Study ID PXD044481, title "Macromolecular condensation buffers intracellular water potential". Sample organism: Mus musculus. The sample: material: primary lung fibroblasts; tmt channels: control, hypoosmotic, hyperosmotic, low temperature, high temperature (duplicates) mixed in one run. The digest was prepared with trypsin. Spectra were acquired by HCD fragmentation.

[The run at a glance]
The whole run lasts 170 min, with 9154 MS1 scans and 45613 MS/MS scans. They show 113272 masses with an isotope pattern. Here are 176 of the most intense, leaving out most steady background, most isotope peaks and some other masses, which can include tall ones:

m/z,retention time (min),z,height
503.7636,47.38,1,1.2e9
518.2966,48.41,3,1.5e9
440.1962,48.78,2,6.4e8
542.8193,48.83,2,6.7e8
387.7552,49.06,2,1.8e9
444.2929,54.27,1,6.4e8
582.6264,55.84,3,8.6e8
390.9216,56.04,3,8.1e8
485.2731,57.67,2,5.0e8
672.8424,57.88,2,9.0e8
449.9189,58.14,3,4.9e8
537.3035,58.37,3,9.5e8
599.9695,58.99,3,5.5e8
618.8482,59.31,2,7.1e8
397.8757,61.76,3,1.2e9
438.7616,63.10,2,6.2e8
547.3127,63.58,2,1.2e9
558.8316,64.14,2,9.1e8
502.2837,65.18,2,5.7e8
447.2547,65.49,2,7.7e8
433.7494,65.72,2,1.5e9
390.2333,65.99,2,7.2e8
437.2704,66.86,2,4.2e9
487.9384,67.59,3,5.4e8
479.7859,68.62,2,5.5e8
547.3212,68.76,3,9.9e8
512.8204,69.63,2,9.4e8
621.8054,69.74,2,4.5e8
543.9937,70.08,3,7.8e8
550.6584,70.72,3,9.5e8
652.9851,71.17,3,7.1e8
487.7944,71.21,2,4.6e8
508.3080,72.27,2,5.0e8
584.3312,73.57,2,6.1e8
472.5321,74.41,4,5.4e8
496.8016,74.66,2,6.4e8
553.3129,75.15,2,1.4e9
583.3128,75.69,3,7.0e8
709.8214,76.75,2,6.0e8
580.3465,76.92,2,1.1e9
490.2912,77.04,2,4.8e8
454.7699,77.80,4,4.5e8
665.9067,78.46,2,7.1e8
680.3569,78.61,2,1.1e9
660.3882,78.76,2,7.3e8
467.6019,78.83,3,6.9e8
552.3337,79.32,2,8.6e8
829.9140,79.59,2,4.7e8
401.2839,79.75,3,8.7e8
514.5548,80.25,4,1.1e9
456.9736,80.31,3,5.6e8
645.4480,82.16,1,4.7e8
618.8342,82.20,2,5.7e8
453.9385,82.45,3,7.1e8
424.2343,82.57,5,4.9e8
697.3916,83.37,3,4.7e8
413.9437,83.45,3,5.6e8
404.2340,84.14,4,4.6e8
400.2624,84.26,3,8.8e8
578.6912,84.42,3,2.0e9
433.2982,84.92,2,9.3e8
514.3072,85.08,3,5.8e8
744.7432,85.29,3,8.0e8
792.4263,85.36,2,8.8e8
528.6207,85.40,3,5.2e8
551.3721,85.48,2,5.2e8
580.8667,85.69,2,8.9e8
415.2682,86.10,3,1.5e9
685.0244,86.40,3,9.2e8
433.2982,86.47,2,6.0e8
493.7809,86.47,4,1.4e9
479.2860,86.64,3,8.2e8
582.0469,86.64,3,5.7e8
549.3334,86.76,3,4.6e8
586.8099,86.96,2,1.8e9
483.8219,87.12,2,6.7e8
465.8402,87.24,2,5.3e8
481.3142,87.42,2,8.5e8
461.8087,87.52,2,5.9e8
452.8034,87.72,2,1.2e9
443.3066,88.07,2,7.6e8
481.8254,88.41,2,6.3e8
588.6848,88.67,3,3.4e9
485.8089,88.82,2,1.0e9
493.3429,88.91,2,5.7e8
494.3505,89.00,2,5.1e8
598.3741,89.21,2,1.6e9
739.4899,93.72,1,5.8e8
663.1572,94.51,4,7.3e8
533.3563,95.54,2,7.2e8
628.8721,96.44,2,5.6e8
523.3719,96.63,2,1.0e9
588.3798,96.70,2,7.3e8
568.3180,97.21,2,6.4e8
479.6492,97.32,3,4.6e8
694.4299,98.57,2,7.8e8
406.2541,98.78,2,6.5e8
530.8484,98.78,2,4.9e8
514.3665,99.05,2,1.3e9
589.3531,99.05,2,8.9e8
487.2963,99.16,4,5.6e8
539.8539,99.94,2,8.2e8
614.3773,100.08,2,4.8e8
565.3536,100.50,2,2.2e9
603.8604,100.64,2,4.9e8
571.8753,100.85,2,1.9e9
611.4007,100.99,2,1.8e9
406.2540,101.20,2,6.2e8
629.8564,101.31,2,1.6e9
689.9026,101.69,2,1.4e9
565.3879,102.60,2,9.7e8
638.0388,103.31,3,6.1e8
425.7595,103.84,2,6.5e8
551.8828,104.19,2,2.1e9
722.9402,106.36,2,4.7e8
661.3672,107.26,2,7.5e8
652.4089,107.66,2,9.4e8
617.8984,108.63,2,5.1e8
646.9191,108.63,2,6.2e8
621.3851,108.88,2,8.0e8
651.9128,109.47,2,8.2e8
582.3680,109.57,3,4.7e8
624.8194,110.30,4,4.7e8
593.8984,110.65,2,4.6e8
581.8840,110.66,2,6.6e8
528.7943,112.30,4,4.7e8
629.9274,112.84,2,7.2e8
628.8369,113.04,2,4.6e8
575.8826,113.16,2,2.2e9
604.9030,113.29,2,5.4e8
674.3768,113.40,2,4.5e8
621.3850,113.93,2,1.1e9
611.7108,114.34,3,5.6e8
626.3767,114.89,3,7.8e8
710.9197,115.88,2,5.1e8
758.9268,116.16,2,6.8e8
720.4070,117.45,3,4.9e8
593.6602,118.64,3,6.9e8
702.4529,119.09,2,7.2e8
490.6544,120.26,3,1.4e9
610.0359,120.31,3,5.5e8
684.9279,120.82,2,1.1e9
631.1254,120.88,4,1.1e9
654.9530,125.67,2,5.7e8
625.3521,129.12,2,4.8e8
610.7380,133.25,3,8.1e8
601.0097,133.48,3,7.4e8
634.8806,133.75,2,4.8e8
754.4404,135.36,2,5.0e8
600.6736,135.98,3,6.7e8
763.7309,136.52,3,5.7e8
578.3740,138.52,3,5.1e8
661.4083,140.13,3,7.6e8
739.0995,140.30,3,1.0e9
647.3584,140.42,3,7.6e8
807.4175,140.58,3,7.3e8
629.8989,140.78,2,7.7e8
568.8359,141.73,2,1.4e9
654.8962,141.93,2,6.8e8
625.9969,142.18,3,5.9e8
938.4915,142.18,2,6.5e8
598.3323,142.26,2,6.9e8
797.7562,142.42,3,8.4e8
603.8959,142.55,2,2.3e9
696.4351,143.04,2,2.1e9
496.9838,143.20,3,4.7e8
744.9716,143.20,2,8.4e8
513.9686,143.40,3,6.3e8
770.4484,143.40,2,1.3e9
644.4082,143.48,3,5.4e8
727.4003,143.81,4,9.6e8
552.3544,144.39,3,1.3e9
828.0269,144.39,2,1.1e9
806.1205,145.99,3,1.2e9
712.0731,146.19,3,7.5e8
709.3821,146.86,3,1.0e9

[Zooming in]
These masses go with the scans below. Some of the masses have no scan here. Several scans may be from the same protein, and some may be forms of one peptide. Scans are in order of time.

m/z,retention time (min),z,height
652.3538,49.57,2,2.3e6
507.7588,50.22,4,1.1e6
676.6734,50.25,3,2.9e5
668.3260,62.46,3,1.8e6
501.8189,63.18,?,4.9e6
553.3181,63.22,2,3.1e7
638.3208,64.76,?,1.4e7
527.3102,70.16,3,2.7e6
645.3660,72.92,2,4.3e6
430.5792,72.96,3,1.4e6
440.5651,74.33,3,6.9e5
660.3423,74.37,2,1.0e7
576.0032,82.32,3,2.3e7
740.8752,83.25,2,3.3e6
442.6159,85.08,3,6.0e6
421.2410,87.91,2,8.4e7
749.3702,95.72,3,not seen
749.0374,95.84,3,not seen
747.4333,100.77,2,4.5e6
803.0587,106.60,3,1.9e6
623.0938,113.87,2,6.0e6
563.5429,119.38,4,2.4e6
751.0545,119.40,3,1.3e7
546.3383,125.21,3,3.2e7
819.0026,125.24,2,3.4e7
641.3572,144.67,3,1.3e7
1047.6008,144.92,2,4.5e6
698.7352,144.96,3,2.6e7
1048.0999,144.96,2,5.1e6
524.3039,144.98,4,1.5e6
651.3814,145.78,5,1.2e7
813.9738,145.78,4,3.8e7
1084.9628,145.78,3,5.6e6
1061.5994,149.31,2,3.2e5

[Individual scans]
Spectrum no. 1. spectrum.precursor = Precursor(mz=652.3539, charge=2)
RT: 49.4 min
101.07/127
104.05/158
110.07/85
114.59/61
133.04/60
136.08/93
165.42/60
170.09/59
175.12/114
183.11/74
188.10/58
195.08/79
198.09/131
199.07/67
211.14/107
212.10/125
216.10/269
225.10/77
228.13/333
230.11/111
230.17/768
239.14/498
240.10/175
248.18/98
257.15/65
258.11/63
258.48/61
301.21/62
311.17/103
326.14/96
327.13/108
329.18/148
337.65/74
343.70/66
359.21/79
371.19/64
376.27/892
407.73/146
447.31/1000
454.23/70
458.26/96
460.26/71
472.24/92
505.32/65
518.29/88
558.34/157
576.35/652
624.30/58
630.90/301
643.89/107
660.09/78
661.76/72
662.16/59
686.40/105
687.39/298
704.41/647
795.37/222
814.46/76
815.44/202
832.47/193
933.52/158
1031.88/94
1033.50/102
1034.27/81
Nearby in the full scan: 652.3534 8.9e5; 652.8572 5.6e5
Top hit: [Acetyl]-TLNTQQEAK[TMT6plex]
Match confidence: 0.99
Source protein: GTP-binding protein REM 1 (Rem1, O35929)
Fragment ions: 376.27 [y1], 447.31 [y2], 576.35 [y3], 704.41 [y4], 832.47 [y5], 933.52 [y6], 257.15 [b2], 371.19 [b3], 472.24 [b4], 558.34 [y3-H2O], 686.40 [y4-H2O], 687.39 [y4-NH3], 343.70 [y4-H2O^2], 814.46 [y5-H2O], 815.44 [y5-NH3], 407.73 [y5-H2O^2], 458.26 [y6-H2O^2], 239.14 [b2-H2O], 454.23 [b4-H2O], 188.10 [internal NT-CO], 198.09 [internal NT-H2O], 212.10 [internal TQ-H2O], 216.10 [internal NT], 228.13 [internal LN], 230.11 [internal TQ], 240.10 [internal QE-H2O], 258.11 [internal QE], 311.17 [internal LNT-H2O], 329.18 [internal LNT], 101.07 [imm Q], 230.17 [intact tag]

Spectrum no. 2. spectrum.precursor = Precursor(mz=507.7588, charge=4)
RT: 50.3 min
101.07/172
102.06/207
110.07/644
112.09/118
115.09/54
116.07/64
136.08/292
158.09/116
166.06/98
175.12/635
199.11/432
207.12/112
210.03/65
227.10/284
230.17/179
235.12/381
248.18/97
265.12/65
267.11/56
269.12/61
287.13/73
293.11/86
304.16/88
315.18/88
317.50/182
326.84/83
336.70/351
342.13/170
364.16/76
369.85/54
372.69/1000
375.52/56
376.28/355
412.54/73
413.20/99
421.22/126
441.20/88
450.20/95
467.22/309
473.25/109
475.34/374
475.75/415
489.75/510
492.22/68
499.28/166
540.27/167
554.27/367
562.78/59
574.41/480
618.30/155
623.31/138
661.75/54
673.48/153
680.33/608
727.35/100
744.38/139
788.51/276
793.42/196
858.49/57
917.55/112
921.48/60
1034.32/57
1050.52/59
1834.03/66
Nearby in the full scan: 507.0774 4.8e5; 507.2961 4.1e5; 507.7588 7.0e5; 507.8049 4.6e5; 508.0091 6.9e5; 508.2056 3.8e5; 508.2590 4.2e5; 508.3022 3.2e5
Top hit: [TMT6plex]-QDRDPHEQLGGVYER
Match confidence: 0.99
Source protein: GTP-binding protein REM 1 (Rem1, O35929)
Fragment ions: 175.12 [y1], 304.16 [y2], 467.22 [y3], 623.31 [y5], 680.33 [y6], 793.42 [y7], 921.48 [y8], 1050.52 [y9], 473.25 [b2], 315.18 [b3^2], 744.38 [b4], 372.69 [b4^2], 421.22 [b5^2], 489.75 [b6^2], 326.84 [b6^3], 554.27 [b7^2], 369.85 [b7^3], 618.30 [b8^2], 412.54 [b8^3], 158.09 [y1-NH3], 287.13 [y2-NH3], 450.20 [y3-NH3], 727.35 [b4-NH3], 207.12 [internal PH-CO], 235.12 [internal PH], 265.12 [internal YE-CO], 267.11 [internal HE], 293.11 [internal YE], 364.16 [internal PHE], 492.22 [internal PHEQ], 101.07 [imm Q], 102.06 [imm E], 110.07 [imm H], 112.09 [imm R-NH3], 136.08 [imm Y], 230.17 [intact tag]

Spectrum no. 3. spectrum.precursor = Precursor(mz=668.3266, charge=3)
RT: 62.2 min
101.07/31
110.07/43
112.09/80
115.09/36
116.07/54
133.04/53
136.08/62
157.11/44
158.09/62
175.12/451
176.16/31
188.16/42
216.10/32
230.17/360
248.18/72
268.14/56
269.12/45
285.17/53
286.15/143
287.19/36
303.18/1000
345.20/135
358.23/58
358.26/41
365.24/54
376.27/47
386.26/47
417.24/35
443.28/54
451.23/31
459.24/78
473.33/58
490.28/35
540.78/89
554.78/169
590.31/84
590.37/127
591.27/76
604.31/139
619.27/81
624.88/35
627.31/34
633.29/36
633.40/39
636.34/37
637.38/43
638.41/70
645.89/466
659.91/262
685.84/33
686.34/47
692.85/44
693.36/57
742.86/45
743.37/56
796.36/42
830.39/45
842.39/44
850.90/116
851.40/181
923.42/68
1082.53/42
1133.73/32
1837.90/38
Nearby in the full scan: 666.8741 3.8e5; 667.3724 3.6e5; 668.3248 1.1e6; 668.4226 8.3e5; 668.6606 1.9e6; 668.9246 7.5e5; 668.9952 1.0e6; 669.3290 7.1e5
Top hit: no reliable match

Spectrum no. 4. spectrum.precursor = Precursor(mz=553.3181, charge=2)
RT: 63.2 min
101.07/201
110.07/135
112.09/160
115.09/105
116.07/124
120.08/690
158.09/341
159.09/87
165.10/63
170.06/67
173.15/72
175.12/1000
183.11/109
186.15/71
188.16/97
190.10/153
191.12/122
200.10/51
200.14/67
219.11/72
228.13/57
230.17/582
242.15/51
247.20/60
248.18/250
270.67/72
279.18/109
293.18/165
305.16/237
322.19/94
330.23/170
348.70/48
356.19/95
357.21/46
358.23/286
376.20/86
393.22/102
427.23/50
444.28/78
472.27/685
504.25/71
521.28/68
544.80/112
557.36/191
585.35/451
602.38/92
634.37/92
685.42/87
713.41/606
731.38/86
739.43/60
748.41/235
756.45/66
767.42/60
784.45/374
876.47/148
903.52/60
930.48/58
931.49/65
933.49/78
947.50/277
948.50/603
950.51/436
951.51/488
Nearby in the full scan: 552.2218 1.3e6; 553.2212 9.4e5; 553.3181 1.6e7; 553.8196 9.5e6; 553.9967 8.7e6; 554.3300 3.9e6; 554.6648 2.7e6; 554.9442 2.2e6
Top hit: [TMT6plex]-QNLQAFR
Match confidence: 0.99
Source protein: Antiviral innate immune response receptor RIG-I (Rigi, Q6Q899)
Fragment ions: 175.12 [y1], 322.19 [y2], 393.22 [y3], 521.28 [y4], 634.37 [y5], 748.41 [y6], 358.23 [b1], 472.27 [b2], 585.35 [b3], 713.41 [b4], 784.45 [b5], 158.09 [y1-NH3], 305.16 [y2-NH3], 376.20 [y3-NH3], 504.25 [y4-NH3], 731.38 [y6-NH3], 767.42 [b5-NH3], 330.23 [a1], 444.28 [a2], 557.36 [a3], 685.42 [a4], 756.45 [a5], 544.80 [prec-NH3^2], 191.12 [internal AF-CO], 200.10 [internal QA], 200.14 [internal NL-CO], 219.11 [internal AF], 228.13 [internal NL], 242.15 [internal LQ], 356.19 [internal NLQ], 427.23 [internal NLQA], 101.07 [imm Q], 112.09 [imm R-NH3], 120.08 [imm F], 230.17 [intact tag]

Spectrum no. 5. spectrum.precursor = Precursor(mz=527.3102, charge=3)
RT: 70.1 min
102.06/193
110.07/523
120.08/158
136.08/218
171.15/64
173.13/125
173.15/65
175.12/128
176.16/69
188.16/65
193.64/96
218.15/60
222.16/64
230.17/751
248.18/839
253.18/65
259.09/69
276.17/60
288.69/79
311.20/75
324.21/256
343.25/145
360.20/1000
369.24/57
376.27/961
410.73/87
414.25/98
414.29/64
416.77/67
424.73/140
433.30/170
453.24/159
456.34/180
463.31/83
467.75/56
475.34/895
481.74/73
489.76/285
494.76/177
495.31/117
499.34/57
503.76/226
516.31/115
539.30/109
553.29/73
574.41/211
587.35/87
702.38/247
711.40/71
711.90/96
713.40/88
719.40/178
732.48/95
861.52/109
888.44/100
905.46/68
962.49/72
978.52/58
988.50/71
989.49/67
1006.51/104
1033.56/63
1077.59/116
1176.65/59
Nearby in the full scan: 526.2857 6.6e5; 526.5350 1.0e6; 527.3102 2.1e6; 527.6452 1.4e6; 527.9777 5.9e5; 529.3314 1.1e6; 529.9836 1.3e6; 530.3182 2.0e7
Top hit: [TMT6plex]-RFADEGTVVK[TMT6plex]
Match confidence: 0.99
Source protein: Putative E3 ubiquitin-protein ligase UBR7 (Ubr7, Q8BU04)
Fragment ions: 376.27 [y1], 475.34 [y2], 574.41 [y3], 732.48 [y5], 861.52 [y6], 193.64 [b1^2], 719.40 [b4], 360.20 [b4^2], 424.73 [b5^2], 905.46 [b6], 453.24 [b6^2], 1006.51 [b7], 503.76 [b7^2], 553.29 [b8^2], 1176.65 [y9-H2O], 516.31 [b2-NH3], 587.35 [b3-NH3], 702.38 [b4-NH3], 888.44 [b6-NH3], 988.50 [b7-H2O], 989.49 [b7-NH3], 494.76 [b7-H2O^2], 978.52 [a7], 102.06 [imm E], 120.08 [imm F], 230.17 [intact tag]

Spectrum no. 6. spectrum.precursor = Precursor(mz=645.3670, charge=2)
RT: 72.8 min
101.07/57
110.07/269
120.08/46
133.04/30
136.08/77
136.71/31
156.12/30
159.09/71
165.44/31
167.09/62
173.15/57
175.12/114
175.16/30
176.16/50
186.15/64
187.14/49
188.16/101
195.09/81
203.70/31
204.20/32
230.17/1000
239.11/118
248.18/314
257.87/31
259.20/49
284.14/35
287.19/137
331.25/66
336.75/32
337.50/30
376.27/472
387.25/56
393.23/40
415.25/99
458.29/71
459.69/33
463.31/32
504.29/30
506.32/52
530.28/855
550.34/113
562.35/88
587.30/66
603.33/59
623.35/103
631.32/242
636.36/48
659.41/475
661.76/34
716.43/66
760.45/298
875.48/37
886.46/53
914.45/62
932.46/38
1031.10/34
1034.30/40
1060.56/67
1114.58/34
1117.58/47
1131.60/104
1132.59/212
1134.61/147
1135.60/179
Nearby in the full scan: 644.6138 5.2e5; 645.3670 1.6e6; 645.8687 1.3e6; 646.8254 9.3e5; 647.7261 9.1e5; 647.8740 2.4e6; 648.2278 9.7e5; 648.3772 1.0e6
Top hit: [TMT6plex]-GQDTPWK[TMT6plex]
Match confidence: 0.99
Source protein: Inositol-tetrakisphosphate 1-kinase (Itpk1, Q8BYN3)
Fragment ions: 376.27 [y1], 562.35 [y2], 659.41 [y3], 760.45 [y4], 875.48 [y5], 287.19 [b1], 415.25 [b2], 530.28 [b3], 631.32 [b4], 914.45 [b6], 259.20 [a1], 387.25 [a2], 603.33 [a4], 886.46 [a6], 636.36 [prec-H2O^2], 101.07 [imm Q], 159.09 [imm W], 230.17 [intact tag]

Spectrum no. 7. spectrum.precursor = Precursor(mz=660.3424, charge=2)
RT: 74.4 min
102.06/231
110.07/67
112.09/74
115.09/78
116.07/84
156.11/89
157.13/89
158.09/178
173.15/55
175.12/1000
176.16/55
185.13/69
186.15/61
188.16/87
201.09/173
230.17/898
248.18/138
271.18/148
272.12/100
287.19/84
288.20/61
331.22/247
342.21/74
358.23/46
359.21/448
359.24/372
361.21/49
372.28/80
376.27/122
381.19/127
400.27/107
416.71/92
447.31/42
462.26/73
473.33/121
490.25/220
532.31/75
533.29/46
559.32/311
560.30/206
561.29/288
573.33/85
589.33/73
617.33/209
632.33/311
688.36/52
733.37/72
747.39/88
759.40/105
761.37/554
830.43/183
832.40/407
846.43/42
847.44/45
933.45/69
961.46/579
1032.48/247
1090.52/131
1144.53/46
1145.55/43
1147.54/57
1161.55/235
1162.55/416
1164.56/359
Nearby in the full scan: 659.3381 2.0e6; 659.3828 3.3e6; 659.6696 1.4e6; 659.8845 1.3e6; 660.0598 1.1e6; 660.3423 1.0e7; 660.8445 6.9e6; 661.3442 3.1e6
Top hit: [TMT6plex]-EMAAEAEALR
Match confidence: 0.99
Source protein: Bis(5'-adenosyl)-triphosphatase (Fhit, O89106)
Fragment ions: 175.12 [y1], 288.20 [y2], 359.24 [y3], 559.32 [y5], 688.36 [y6], 759.40 [y7], 830.43 [y8], 359.21 [b1], 490.25 [b2], 561.29 [b3], 632.33 [b4], 761.37 [b5], 832.40 [b6], 961.46 [b7], 1032.48 [b8], 158.09 [y1-NH3], 271.18 [y2-NH3], 342.21 [y3-NH3], 331.22 [a1], 462.26 [a2], 533.29 [a3], 733.37 [a5], 933.45 [a7], 157.13 [internal AL-CO], 185.13 [internal AL], 201.09 [internal AE], 272.12 [internal AAE], 102.06 [imm E], 112.09 [imm R-NH3], 230.17 [intact tag]

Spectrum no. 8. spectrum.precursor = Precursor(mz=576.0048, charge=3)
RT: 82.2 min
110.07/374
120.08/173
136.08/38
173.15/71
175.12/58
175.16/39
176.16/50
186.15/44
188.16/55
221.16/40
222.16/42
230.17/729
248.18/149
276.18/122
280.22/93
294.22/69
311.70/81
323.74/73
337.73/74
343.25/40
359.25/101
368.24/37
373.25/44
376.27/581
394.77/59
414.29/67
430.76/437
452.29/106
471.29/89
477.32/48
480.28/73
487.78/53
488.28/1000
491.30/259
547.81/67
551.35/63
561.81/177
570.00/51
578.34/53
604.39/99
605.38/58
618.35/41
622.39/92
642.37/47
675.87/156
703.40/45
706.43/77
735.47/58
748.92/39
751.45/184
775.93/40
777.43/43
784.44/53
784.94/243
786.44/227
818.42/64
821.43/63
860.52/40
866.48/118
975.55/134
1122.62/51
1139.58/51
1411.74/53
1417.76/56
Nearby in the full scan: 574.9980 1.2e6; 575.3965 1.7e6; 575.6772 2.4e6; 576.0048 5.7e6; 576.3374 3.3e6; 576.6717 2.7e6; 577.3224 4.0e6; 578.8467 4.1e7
Top hit: [TMT6plex]-K[TMT6plex]SADDFIDK[TMT6plex]
Match confidence: 0.99
Source protein: Nck-associated protein 1 (Nckap1, P28660)
Fragment ions: 376.27 [y1], 491.30 [y2], 604.39 [y3], 751.45 [y4], 866.48 [y5], 1139.58 [y8], 294.22 [b1^2], 337.73 [b2^2], 373.25 [b3^2], 860.52 [b4], 430.76 [b4^2], 975.55 [b5], 488.28 [b5^2], 1122.62 [b6], 561.81 [b6^2], 618.35 [b7^2], 675.87 [b8^2], 570.00 [prec-H2O^3], 120.08 [imm F], 230.17 [intact tag]

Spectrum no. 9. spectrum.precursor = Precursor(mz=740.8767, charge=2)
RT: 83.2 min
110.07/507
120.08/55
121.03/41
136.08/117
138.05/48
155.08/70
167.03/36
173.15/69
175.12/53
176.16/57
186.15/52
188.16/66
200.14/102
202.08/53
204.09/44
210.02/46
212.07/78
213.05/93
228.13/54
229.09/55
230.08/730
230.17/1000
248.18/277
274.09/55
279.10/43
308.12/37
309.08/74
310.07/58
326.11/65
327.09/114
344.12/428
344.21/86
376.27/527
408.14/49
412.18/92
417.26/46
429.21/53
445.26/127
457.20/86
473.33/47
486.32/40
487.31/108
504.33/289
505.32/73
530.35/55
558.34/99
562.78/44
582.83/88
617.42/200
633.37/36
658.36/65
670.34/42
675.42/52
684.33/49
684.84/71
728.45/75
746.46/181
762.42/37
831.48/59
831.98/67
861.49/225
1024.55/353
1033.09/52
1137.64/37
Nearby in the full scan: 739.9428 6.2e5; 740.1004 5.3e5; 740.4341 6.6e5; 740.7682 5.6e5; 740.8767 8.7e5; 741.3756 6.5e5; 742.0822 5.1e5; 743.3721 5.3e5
Top hit: NDNIYDELQK[TMT6plex]
Match confidence: 0.99
Source protein: Bis(5'-adenosyl)-triphosphatase (Fhit, O89106)
Fragment ions: 376.27 [y1], 504.33 [y2], 617.42 [y3], 746.46 [y4], 861.49 [y5], 1024.55 [y6], 1137.64 [y7], 230.08 [b2], 344.12 [b3], 457.20 [b4], 486.32 [y2-H2O], 487.31 [y2-NH3], 728.45 [y4-H2O], 212.07 [b2-H2O], 213.05 [b2-NH3], 326.11 [b3-H2O], 327.09 [b3-NH3], 202.08 [a2], 429.21 [a4], 200.14 [internal NI-CO], 228.13 [internal NI], 279.10 [internal YD], 408.14 [internal YDE], 136.08 [imm Y], 230.17 [intact tag]

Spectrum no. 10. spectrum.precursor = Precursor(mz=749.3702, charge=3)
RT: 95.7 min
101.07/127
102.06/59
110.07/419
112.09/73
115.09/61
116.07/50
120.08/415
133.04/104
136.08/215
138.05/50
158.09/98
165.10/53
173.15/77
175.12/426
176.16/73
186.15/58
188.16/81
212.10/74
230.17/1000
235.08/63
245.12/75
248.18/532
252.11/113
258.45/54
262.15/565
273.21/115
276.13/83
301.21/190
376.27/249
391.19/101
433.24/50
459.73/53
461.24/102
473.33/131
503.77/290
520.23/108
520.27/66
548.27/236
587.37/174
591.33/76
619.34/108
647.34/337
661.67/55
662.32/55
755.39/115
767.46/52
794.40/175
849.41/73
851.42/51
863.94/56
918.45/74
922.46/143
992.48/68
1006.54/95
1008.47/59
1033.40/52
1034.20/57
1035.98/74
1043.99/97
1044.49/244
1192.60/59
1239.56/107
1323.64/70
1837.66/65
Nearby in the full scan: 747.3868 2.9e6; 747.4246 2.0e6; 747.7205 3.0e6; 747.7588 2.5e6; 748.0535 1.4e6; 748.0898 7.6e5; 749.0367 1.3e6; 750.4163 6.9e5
Top hit: [TMT6plex]-AC[Carbamidomethyl]SVFQMADK[TMT6plex]EEESR at M+1
Match confidence: 0.99
Source protein: Antiviral innate immune response receptor RIG-I (Rigi, Q6Q899)
Fragment ions: 175.12 [y1], 262.15 [y2], 391.19 [y3], 520.23 [y4], 1006.54 [y6], 503.77 [y6^2], 1192.60 [y8], 1323.64 [y9], 662.32 [y9^2], 301.21 [b1], 461.24 [b2], 548.27 [b3], 647.34 [b4], 794.40 [b5], 922.46 [b6], 1239.56 [b9], 992.48 [b13^2], 158.09 [y1-NH3], 245.12 [y2-NH3], 252.11 [y4-NH3^2], 273.21 [a1], 433.24 [a2], 520.27 [a3], 619.34 [a4], 276.13 [internal FQ], 101.07 [imm Q], 102.06 [imm E], 112.09 [imm R-NH3], 120.08 [imm F], 133.04 [imm C(cam)], 230.17 [intact tag]

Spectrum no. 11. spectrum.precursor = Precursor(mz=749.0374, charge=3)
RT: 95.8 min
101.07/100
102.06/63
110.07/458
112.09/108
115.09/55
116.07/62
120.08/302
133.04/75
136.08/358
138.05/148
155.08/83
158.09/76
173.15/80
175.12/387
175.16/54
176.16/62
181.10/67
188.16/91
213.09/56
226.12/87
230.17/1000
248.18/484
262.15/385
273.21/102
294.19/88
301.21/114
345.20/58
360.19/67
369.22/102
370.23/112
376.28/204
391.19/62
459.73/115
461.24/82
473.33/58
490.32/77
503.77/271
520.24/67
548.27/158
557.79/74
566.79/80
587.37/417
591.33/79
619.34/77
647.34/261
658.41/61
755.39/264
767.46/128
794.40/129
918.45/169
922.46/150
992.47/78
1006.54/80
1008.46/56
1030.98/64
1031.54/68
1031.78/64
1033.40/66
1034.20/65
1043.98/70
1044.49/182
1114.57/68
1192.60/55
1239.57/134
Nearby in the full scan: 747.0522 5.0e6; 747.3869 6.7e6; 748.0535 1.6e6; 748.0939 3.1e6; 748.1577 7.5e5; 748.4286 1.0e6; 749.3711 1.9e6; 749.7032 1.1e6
Top hit: [TMT6plex]-AC[Carbamidomethyl]SVFQMADK[TMT6plex]EEESR
Match confidence: 0.99
Source protein: Antiviral innate immune response receptor RIG-I (Rigi, Q6Q899)
Fragment ions: 175.12 [y1], 262.15 [y2], 391.19 [y3], 520.24 [y4], 1006.54 [y6], 503.77 [y6^2], 1192.60 [y8], 301.21 [b1], 461.24 [b2], 548.27 [b3], 647.34 [b4], 794.40 [b5], 922.46 [b6], 1239.57 [b9], 992.47 [b13^2], 158.09 [y1-NH3], 273.21 [a1], 619.34 [a4], 101.07 [imm Q], 102.06 [imm E], 112.09 [imm R-NH3], 120.08 [imm F], 133.04 [imm C(cam)], 230.17 [intact tag]

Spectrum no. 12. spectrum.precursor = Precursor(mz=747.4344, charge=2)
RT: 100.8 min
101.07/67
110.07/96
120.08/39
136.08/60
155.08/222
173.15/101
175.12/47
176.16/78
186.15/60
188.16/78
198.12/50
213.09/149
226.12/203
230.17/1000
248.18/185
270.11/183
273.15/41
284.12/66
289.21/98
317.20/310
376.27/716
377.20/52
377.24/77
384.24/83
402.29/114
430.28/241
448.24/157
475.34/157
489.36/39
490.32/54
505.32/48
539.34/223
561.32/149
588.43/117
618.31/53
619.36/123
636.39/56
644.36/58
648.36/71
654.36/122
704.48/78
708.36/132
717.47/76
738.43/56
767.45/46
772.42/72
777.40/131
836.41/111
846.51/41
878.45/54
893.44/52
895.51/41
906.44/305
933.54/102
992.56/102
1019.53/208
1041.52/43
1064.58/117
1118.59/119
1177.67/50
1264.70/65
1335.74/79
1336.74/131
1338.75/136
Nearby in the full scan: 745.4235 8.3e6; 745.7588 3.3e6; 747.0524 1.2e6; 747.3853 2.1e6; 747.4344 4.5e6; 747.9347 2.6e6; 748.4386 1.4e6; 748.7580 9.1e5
Top hit: [TMT6plex]-SIMSEELVK[TMT6plex]
Match confidence: 0.99
Source protein: TATA element modulatory factor (Tmf1, B9EKI3)
Fragment ions: 376.27 [y1], 475.34 [y2], 588.43 [y3], 717.47 [y4], 846.51 [y5], 933.54 [y6], 1064.58 [y7], 1177.67 [y8], 317.20 [b1], 430.28 [b2], 561.32 [b3], 648.36 [b4], 777.40 [b5], 906.44 [b6], 1019.53 [b7], 1118.59 [b8], 289.21 [a1], 402.29 [a2], 878.45 [a6], 738.43 [prec-H2O^2], 230.17 [intact tag]
Probably mixed in: [TMT6plex]-M[Oxidation]APYQGPDAAPGALDYK[TMT6plex]/3 at m/z 747.05, with 448.24 [b2], 539.34 [y2], 654.36 [y3], 708.36 [b4], 767.45 [y4], 836.41 [b5], 893.44 [b6], 895.51 [y6], 992.56 [y7]

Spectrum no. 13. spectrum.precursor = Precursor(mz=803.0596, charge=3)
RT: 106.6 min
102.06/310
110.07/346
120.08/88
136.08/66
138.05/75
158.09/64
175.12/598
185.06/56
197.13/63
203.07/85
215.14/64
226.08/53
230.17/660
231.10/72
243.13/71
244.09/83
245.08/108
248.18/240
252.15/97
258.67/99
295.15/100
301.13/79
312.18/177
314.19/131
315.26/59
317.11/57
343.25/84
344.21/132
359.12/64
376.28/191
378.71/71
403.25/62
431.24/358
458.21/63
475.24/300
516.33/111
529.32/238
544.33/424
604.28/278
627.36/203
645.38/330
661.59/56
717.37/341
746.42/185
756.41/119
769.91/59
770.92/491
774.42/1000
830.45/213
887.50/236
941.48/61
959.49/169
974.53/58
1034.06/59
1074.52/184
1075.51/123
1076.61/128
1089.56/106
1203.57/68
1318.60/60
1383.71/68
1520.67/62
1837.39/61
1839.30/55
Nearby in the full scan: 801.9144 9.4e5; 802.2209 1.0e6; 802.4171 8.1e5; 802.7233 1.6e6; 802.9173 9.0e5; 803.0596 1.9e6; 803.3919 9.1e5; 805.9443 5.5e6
Top hit: [TMT6plex]-NSITEISDNEDELLEYHR at M+1
Match confidence: 0.95
Could also be: [TMT6plex]-NSITEISDN[Deamidated]EDELLEYHR (prob. 0.05)
The 1 Da shift has two readings: isotope or deamidation.
Source protein: Pleckstrin homology-like domain family B member 1 (Phldb1, Q6PDH0)
Fragment ions, taking the likeliest candidate: 175.12 [y1], 312.18 [y2], 475.24 [y3], 604.28 [y4], 717.37 [y5], 830.45 [y6], 959.49 [y7], 1074.52 [y8], 1203.57 [y9], 344.21 [b1], 431.24 [b2], 544.33 [b3], 645.38 [b4], 774.42 [b5], 887.50 [b6], 974.53 [b7], 1089.56 [b8], 158.09 [y1-NH3], 295.15 [y2-NH3], 458.21 [y3-NH3], 941.48 [y7-H2O], 627.36 [b4-H2O], 756.41 [b5-H2O], 403.25 [a2], 516.33 [a3], 746.42 [a5], 185.06 [internal SD-H2O], 197.13 [internal IT-H2O], 203.07 [internal SD], 215.14 [internal IT], 226.08 [internal NE-H2O], 231.10 [internal TE], 243.13 [internal EI], 244.09 [internal NE], 245.08 [internal ED], 301.13 [internal YH], 317.11 [internal SDN], 359.12 [internal DNE], 102.06 [imm E], 110.07 [imm H], 136.08 [imm Y], 230.17 [intact tag]

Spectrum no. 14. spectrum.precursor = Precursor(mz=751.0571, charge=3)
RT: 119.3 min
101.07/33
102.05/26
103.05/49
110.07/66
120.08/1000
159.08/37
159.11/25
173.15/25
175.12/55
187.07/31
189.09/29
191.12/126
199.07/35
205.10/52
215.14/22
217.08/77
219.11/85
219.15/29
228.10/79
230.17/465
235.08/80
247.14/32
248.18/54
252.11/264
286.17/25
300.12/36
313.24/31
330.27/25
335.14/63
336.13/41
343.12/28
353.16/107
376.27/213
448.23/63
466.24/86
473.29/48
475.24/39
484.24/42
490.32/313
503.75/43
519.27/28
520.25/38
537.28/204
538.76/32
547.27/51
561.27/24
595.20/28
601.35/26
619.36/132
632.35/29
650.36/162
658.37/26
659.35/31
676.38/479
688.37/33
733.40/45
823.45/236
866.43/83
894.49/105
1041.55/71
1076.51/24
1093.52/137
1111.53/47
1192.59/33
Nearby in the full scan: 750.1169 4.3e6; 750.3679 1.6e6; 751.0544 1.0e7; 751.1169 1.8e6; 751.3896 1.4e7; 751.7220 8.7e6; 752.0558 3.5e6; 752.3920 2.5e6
Top hit: NHTLALTDTGSVFAFGENK[TMT6plex]
Match confidence: 0.99
Source protein: Protein RCC2 (Rcc2, Q8BK67)
Fragment ions: 376.27 [y1], 490.32 [y2], 619.36 [y3], 676.38 [y4], 823.45 [y5], 894.49 [y6], 1041.55 [y7], 252.11 [b2], 353.16 [b3], 466.24 [b4], 537.28 [b5], 650.36 [b6], 866.43 [b8], 484.24 [b9^2], 1111.53 [b11], 473.29 [y2-NH3], 601.35 [y3-H2O], 658.37 [y4-H2O], 659.35 [y4-NH3], 235.08 [b2-NH3], 335.14 [b3-H2O], 336.13 [b3-NH3], 448.23 [b4-H2O], 519.27 [b5-H2O], 520.25 [b5-NH3], 632.35 [b6-H2O], 733.40 [b7-H2O], 475.24 [b9-H2O^2], 503.75 [b10-H2O^2], 1093.52 [b11-H2O], 547.27 [b11-H2O^2], 1192.59 [b12-H2O], 159.08 [internal TG], 187.07 [internal GE], 189.09 [internal TD-CO], 191.12 [internal FA-CO], 199.07 [internal TD-H2O], 205.10 [internal FG], 215.14 [internal TL], 217.08 [internal TD], 219.11 [internal FA], 219.15 [internal VF-CO], 247.14 [internal VF], 286.17 [internal TLA], 102.05 [imm E], 110.07 [imm H], 120.08 [imm F], 230.17 [intact tag]

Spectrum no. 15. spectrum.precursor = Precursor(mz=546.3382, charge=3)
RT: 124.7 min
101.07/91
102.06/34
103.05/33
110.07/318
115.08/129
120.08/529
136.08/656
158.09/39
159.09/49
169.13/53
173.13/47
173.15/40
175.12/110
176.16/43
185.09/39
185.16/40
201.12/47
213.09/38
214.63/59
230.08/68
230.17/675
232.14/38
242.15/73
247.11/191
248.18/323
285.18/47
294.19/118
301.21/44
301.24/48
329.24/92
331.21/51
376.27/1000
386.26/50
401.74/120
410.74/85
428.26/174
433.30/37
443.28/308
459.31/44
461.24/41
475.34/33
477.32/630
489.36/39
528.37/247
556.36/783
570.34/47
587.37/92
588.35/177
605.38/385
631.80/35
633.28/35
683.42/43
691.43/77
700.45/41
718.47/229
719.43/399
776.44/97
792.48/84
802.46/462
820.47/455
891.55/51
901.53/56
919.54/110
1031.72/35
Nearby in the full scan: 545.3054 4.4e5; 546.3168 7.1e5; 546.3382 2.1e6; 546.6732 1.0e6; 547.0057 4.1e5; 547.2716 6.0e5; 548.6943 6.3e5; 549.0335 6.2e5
Top hit: [TMT6plex]-VGGIYTVLQTK[TMT6plex]
Match confidence: 0.99
Source protein: Glycogen [starch] synthase, muscle (Gys1, Q9Z1E4)
Fragment ions: 376.27 [y1], 477.32 [y2], 605.38 [y3], 718.47 [y4], 329.24 [b1], 386.26 [b2], 443.28 [b3], 556.36 [b4], 719.43 [b5], 820.47 [b6], 919.54 [b7], 459.31 [y2-H2O], 587.37 [y3-H2O], 588.35 [y3-NH3], 294.19 [y3-H2O^2], 700.45 [y4-H2O], 802.46 [b6-H2O], 901.53 [b7-H2O], 301.24 [a1], 528.37 [a4], 691.43 [a5], 792.48 [a6], 891.55 [a7], 173.13 [internal TV-CO], 201.12 [internal TV], 242.15 [internal LQ], 101.07 [imm Q], 136.08 [imm Y], 230.17 [intact tag]

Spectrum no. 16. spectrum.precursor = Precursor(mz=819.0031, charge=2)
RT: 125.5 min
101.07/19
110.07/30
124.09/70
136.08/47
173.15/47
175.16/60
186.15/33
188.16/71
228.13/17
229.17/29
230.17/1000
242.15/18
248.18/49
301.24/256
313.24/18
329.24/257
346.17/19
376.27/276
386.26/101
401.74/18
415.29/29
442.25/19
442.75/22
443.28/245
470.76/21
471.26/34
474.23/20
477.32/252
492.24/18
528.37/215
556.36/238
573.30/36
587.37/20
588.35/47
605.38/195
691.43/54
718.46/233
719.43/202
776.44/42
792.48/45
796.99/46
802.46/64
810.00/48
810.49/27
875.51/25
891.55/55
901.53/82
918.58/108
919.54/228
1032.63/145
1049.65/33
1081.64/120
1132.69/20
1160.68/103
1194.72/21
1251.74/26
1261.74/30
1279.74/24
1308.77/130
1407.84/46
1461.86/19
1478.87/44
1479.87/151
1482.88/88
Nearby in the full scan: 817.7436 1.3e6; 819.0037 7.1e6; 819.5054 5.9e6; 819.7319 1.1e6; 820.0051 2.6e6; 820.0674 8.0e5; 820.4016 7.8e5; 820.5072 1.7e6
The same neutral mass as scan 15, at another charge. Shared peaks include scan 15's b3, b4, b5, b7, y1, y2, y3 and y4.
Top hit: [TMT6plex]-VGGIYTVLQTK[TMT6plex]
Match confidence: 0.99
Source protein: Glycogen [starch] synthase, muscle (Gys1, Q9Z1E4)
Fragment ions: 376.27 [y1], 477.32 [y2], 605.38 [y3], 718.46 [y4], 918.58 [y6], 1081.64 [y7], 1194.72 [y8], 1251.74 [y9], 1308.77 [y10], 329.24 [b1], 386.26 [b2], 443.28 [b3], 556.36 [b4], 719.43 [b5], 919.54 [b7], 1032.63 [b8], 1160.68 [b9], 1261.74 [b10], 587.37 [y3-H2O], 588.35 [y3-NH3], 802.46 [b6-H2O], 901.53 [b7-H2O], 301.24 [a1], 415.29 [a3], 528.37 [a4], 691.43 [a5], 891.55 [a7], 1132.69 [a9], 810.00 [prec-H2O^2], 810.49 [prec-NH3^2], 228.13 [internal GGI], 242.15 [internal LQ], 101.07 [imm Q], 136.08 [imm Y], 230.17 [intact tag]

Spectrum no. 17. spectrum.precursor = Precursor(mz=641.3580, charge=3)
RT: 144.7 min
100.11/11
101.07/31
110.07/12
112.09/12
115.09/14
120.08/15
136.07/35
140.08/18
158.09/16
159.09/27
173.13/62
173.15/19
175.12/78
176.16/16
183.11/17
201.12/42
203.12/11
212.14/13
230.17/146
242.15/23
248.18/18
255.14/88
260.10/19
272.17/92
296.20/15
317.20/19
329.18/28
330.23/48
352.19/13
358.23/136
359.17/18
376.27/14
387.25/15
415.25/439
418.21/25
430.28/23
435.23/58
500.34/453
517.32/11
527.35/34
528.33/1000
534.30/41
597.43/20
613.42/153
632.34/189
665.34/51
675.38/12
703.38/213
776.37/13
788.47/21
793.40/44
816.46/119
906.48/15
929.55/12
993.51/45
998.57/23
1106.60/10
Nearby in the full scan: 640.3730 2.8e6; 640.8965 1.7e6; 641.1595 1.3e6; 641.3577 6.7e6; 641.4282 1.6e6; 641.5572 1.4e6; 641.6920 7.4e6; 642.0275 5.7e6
Top hit: [TMT6plex]-SLSDALISLQMVYPR
Match confidence: 0.99
Source protein: Nck-associated protein 1 (Nckap1, P28660)
Fragment ions: 175.12 [y1], 272.17 [y2], 435.23 [y3], 534.30 [y4], 665.34 [y5], 793.40 [y6], 906.48 [y7], 993.51 [y8], 1106.60 [y9], 317.20 [b1], 430.28 [b2], 517.32 [b3], 632.34 [b4], 703.38 [b5], 816.46 [b6], 929.55 [b7], 158.09 [y1-NH3], 255.14 [y2-NH3], 418.21 [y3-NH3], 776.37 [y6-NH3], 998.57 [b8-H2O], 675.38 [a5], 788.47 [a6], 329.18 [internal SLQ], 359.17 [internal QMV], 101.07 [imm Q], 112.09 [imm R-NH3], 136.07 [imm Y], 230.17 [intact tag]

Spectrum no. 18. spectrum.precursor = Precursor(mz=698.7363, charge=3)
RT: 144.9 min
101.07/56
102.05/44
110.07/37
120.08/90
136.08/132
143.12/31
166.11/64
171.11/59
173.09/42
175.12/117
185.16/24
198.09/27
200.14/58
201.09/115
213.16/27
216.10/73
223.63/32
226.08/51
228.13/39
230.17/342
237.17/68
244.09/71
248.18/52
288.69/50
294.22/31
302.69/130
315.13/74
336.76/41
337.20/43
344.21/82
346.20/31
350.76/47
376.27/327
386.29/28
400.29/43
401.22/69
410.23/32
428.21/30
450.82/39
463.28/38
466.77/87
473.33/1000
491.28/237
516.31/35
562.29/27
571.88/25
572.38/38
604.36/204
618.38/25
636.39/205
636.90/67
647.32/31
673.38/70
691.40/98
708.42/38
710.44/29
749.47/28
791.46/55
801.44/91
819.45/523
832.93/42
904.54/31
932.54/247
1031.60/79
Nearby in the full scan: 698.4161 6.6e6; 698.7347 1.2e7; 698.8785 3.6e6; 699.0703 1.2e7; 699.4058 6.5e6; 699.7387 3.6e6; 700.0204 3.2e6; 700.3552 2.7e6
Top hit: [TMT6plex]-NFISQIVAENLYPK[TMT6plex]
Match confidence: 0.99
Source protein: Torsin-1B (Tor1b, Q9ER41)
Fragment ions: 376.27 [y1], 473.33 [y2], 237.17 [y2^2], 636.39 [y3], 749.47 [y4], 344.21 [b1], 491.28 [b2], 604.36 [b3], 691.40 [b4], 819.45 [b5], 932.54 [b6], 1031.60 [b7], 618.38 [y3-H2O], 673.38 [b4-H2O], 801.44 [b5-H2O], 463.28 [a2], 791.46 [a5], 904.54 [a6], 143.12 [internal VA-CO], 171.11 [internal VA], 173.09 [internal AE-CO], 185.16 [internal IV-CO], 198.09 [internal SQ-H2O], 200.14 [internal NL-CO], 201.09 [internal AE], 213.16 [internal IV], 216.10 [internal SQ], 226.08 [internal EN-H2O], 228.13 [internal NL], 244.09 [internal EN], 315.13 [internal AEN], 428.21 [internal AENL], 101.07 [imm Q], 102.05 [imm E], 120.08 [imm F], 136.08 [imm Y], 230.17 [intact tag]

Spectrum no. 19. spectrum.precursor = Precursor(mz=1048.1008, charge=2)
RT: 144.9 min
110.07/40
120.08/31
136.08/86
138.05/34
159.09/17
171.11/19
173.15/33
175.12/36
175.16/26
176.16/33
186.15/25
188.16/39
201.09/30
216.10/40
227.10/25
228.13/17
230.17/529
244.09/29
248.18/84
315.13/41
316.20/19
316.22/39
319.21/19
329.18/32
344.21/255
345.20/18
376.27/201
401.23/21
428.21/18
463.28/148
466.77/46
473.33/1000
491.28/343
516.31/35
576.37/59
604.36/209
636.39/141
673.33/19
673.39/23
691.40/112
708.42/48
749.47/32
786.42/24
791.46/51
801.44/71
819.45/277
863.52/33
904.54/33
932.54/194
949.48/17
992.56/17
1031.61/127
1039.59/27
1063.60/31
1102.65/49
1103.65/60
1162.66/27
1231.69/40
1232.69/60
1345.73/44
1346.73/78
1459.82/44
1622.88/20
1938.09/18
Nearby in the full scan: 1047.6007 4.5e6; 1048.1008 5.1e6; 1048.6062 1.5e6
Top hit: [TMT6plex]-NFISQIVAENLYPK[TMT6plex] at M+1
Match confidence: 0.99
Source protein: Torsin-1B (Tor1b, Q9ER41)
Fragment ions: 376.27 [y1], 473.33 [y2], 636.39 [y3], 749.47 [y4], 863.52 [y5], 992.56 [y6], 1063.60 [y7], 1162.66 [y8], 344.21 [b1], 491.28 [b2], 604.36 [b3], 691.40 [b4], 819.45 [b5], 932.54 [b6], 1031.61 [b7], 1102.65 [b8], 1231.69 [b9], 1345.73 [b10], 673.39 [b4-H2O], 801.44 [b5-H2O], 316.22 [a1], 463.28 [a2], 576.37 [a3], 791.46 [a5], 904.54 [a6], 171.11 [internal VA], 201.09 [internal AE], 216.10 [internal SQ], 228.13 [internal NL], 244.09 [internal EN], 315.13 [internal AEN], 329.18 [internal ISQ], 428.21 [internal AENL], 120.08 [imm F], 136.08 [imm Y], 230.17 [intact tag], 1103.65 [b8 isotope], 1232.69 [b9 isotope], 1346.73 [b10 isotope]

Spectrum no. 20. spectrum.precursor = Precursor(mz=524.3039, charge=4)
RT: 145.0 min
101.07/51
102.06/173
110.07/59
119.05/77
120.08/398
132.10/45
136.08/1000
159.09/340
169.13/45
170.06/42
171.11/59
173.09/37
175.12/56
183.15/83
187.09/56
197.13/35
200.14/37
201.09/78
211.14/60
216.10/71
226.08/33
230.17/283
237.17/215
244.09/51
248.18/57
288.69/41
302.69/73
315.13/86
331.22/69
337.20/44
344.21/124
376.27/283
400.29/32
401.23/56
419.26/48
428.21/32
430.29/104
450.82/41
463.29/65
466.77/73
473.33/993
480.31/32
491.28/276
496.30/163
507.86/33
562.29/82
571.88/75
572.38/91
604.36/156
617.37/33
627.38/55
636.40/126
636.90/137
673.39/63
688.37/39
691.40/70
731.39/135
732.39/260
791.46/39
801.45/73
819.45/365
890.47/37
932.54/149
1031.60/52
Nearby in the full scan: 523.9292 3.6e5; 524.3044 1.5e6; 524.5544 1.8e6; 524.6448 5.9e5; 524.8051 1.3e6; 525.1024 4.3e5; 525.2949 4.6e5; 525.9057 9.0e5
The same neutral mass as scan 18, in a different charge state and at about the same time. Recurring here: that scan's b4, b5, b6, b7, y1, y2, y2^2 and y3.
Top hit: [TMT6plex]-NFISQIVAENLYPK[TMT6plex]
Match confidence: 0.99
Source protein: Torsin-1B (Tor1b, Q9ER41)
Fragment ions: 376.27 [y1], 473.33 [y2], 237.17 [y2^2], 636.40 [y3], 344.21 [b1], 491.28 [b2], 604.36 [b3], 691.40 [b4], 819.45 [b5], 932.54 [b6], 1031.60 [b7], 673.39 [b4-H2O], 801.45 [b5-H2O], 463.29 [a2], 791.46 [a5], 171.11 [internal VA], 173.09 [internal AE-CO], 201.09 [internal AE], 216.10 [internal SQ], 226.08 [internal EN-H2O], 244.09 [internal EN], 315.13 [internal AEN], 428.21 [internal AENL], 101.07 [imm Q], 102.06 [imm E], 120.08 [imm F], 136.08 [imm Y], 230.17 [intact tag]

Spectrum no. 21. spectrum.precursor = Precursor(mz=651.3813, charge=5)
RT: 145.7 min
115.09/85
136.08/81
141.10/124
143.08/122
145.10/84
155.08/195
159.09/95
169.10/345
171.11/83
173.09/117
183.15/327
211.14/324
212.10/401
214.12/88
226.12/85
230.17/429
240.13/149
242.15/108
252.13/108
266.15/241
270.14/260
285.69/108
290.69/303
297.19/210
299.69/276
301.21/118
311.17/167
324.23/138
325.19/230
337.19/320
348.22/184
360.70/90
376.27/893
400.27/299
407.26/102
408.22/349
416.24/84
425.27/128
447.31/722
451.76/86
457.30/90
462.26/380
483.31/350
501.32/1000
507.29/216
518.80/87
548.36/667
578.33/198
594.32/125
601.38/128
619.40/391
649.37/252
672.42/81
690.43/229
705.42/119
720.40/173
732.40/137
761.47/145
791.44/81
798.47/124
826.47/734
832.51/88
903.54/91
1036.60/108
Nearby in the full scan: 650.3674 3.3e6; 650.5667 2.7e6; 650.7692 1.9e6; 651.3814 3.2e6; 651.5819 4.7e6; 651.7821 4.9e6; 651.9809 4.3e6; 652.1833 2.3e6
Top hit: [TMT6plex]-AVTPPMPLLTPATPGGLPPAAAVAAAAATAK[TMT6plex]
Match confidence: 0.90
Source protein: Poly(U)-binding-splicing factor PUF60 (Puf60, Q3UEB3)
Fragment ions: 376.27 [y1], 447.31 [y2], 548.36 [y3], 619.40 [y4], 690.43 [y5], 761.47 [y6], 832.51 [y7], 903.54 [y8], 705.42 [y14^2], 301.21 [b1], 400.27 [b2], 501.32 [b3], 826.47 [b6], 1036.60 [b8], 601.38 [y4-H2O], 672.42 [y5-H2O], 483.31 [b3-H2O], 798.47 [a6], 115.09 [internal AA-CO], 141.10 [internal PA-CO], 143.08 [internal AA], 145.10 [internal AT-CO], 155.08 [internal PG], 169.10 [internal PA], 171.11 [internal GL], 173.09 [internal AT], 183.15 [internal PL-CO], 211.14 [internal PL], 212.10 [internal PGG], 214.12 [internal AAA], 240.13 [internal PAA], 242.15 [internal AAV], 252.13 [internal TPA-H2O], 266.15 [internal PPA], 270.14 [internal TPA], 311.17 [internal PAAA], 324.23 [internal PLL], 325.19 [internal PGGL], 337.19 [internal PPAA], 408.22 [internal PPAAA], 425.27 [internal PLLT], 507.29 [internal PPAAAV], 230.17 [intact tag]

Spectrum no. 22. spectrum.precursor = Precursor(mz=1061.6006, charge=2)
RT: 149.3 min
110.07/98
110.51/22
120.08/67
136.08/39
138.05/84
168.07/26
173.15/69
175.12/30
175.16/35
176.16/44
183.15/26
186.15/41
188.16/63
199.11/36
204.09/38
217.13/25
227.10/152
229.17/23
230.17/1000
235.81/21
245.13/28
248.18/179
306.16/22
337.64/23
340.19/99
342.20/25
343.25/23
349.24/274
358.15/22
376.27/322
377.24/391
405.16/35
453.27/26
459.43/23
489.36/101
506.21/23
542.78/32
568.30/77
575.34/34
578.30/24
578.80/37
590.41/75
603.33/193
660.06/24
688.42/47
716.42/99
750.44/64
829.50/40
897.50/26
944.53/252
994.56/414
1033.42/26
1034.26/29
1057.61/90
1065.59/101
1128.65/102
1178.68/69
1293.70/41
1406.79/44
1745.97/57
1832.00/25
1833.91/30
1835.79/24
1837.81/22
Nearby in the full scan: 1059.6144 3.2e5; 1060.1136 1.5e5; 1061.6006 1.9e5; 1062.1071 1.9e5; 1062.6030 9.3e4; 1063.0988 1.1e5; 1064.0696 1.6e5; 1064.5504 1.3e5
Top hit: [TMT6plex]-FPEILDLAPFC[Carbamidomethyl]TLK[TMT6plex]
Match confidence: 0.99
Source protein: Ubiquitin carboxyl-terminal hydrolase 16 (Usp16, Q99LG0)
Fragment ions: 376.27 [y1], 489.36 [y2], 590.41 [y3], 750.44 [y4], 897.50 [y5], 994.56 [y6], 1065.59 [y7], 1178.68 [y8], 1293.70 [y9], 1406.79 [y10], 1745.97 [y13], 377.24 [b1], 603.33 [b3], 716.42 [b4], 829.50 [b5], 944.53 [b6], 1057.61 [b7], 1128.65 [b8], 349.24 [a1], 575.34 [a3], 688.42 [a4], 199.11 [internal PE-CO], 217.13 [internal PF-CO], 227.10 [internal PE], 245.13 [internal PF], 340.19 [internal PEI], 342.20 [internal ILD], 405.16 [internal PFC[Carbamidomethyl]], 453.27 [internal PEIL], 506.21 [internal PFC[Carbamidomethyl]T], 568.30 [internal PEILD], 120.08 [imm F], 230.17 [intact tag]

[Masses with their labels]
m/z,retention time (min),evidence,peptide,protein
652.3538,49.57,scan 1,[Acetyl]-TLNTQQEAK[TMT6plex],Rem1
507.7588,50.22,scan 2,[TMT6plex]-QDRDPHEQLGGVYER,Rem1
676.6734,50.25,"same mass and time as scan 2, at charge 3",[TMT6plex]-QDRDPHEQLGGVYER,Rem1
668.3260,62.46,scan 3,unlabelled,-
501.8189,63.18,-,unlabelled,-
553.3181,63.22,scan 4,[TMT6plex]-QNLQAFR,Rigi
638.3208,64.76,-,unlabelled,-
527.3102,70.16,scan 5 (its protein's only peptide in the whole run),[TMT6plex]-RFADEGTVVK[TMT6plex],Ubr7 (rests on one peptide)
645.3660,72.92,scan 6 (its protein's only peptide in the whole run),[TMT6plex]-GQDTPWK[TMT6plex],Itpk1 (rests on one peptide)
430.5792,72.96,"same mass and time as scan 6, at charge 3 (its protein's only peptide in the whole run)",[TMT6plex]-GQDTPWK[TMT6plex],Itpk1 (rests on one peptide)
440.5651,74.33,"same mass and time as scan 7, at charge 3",[TMT6plex]-EMAAEAEALR,Fhit
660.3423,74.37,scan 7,[TMT6plex]-EMAAEAEALR,Fhit
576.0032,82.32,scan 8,[TMT6plex]-K[TMT6plex]SADDFIDK[TMT6plex],Nckap1
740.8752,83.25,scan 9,NDNIYDELQK[TMT6plex],Fhit
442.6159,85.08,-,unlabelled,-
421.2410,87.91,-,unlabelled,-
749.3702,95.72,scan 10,[TMT6plex]-AC[Carbamidomethyl]SVFQMADK[TMT6plex]EEESR at M+1,Rigi
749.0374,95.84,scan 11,[TMT6plex]-AC[Carbamidomethyl]SVFQMADK[TMT6plex]EEESR,Rigi
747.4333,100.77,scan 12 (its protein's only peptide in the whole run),[TMT6plex]-SIMSEELVK[TMT6plex],Tmf1 (rests on one peptide)
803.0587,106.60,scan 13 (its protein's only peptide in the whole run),[TMT6plex]-NSITEISDNEDELLEYHR at M+1,Phldb1 (rests on one peptide)
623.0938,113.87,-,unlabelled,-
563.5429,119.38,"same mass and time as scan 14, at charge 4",NHTLALTDTGSVFAFGENK[TMT6plex],Rcc2
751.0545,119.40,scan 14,NHTLALTDTGSVFAFGENK[TMT6plex],Rcc2
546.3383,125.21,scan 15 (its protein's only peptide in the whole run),[TMT6plex]-VGGIYTVLQTK[TMT6plex],Gys1 (rests on one peptide)
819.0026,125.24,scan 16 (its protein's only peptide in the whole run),[TMT6plex]-VGGIYTVLQTK[TMT6plex],Gys1 (rests on one peptide)
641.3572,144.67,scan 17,[TMT6plex]-SLSDALISLQMVYPR,Nckap1
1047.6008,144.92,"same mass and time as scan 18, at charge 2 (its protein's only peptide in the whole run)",[TMT6plex]-NFISQIVAENLYPK[TMT6plex],Tor1b (rests on one peptide)
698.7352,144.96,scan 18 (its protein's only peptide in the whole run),[TMT6plex]-NFISQIVAENLYPK[TMT6plex],Tor1b (rests on one peptide)
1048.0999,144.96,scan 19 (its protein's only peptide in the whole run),[TMT6plex]-NFISQIVAENLYPK[TMT6plex] at M+1,Tor1b (rests on one peptide)
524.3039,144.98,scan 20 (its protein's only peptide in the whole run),[TMT6plex]-NFISQIVAENLYPK[TMT6plex],Tor1b (rests on one peptide)
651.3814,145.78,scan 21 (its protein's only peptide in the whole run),[TMT6plex]-AVTPPMPLLTPATPGGLPPAAAVAAAAATAK[TMT6plex],Puf60 (rests on one peptide)
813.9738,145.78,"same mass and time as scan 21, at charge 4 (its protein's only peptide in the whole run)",[TMT6plex]-AVTPPMPLLTPATPGGLPPAAAVAAAAATAK[TMT6plex],Puf60 (rests on one peptide)
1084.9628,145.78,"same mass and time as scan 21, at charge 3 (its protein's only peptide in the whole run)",[TMT6plex]-AVTPPMPLLTPATPGGLPPAAAVAAAAATAK[TMT6plex],Puf60 (rests on one peptide)
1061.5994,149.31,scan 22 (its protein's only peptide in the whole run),[TMT6plex]-FPEILDLAPFC[Carbamidomethyl]TLK[TMT6plex],Usp16 (rests on one peptide)

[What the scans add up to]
- Scans 1 and 2: 2 peptides of GTP-binding protein REM 1 (Rem1, O35929). These scans cover residues 2-10 and 104-118 of its 297 residues.
- Scans 4, 10 and 11: 2 peptides of Antiviral innate immune response receptor RIG-I (Rigi, Q6Q899). These scans cover residues 7-13 and 520-534 of its 926 residues.
- Scans 7 and 9: 2 peptides of Bis(5'-adenosyl)-triphosphatase (Fhit, O89106). These scans cover residues 110-119 and 136-145 of its 150 residues.
- Scans 8 and 17: 2 peptides of Nck-associated protein 1 (Nckap1, P28660). These scans cover residues 202-216 and 395-403 of its 1128 residues.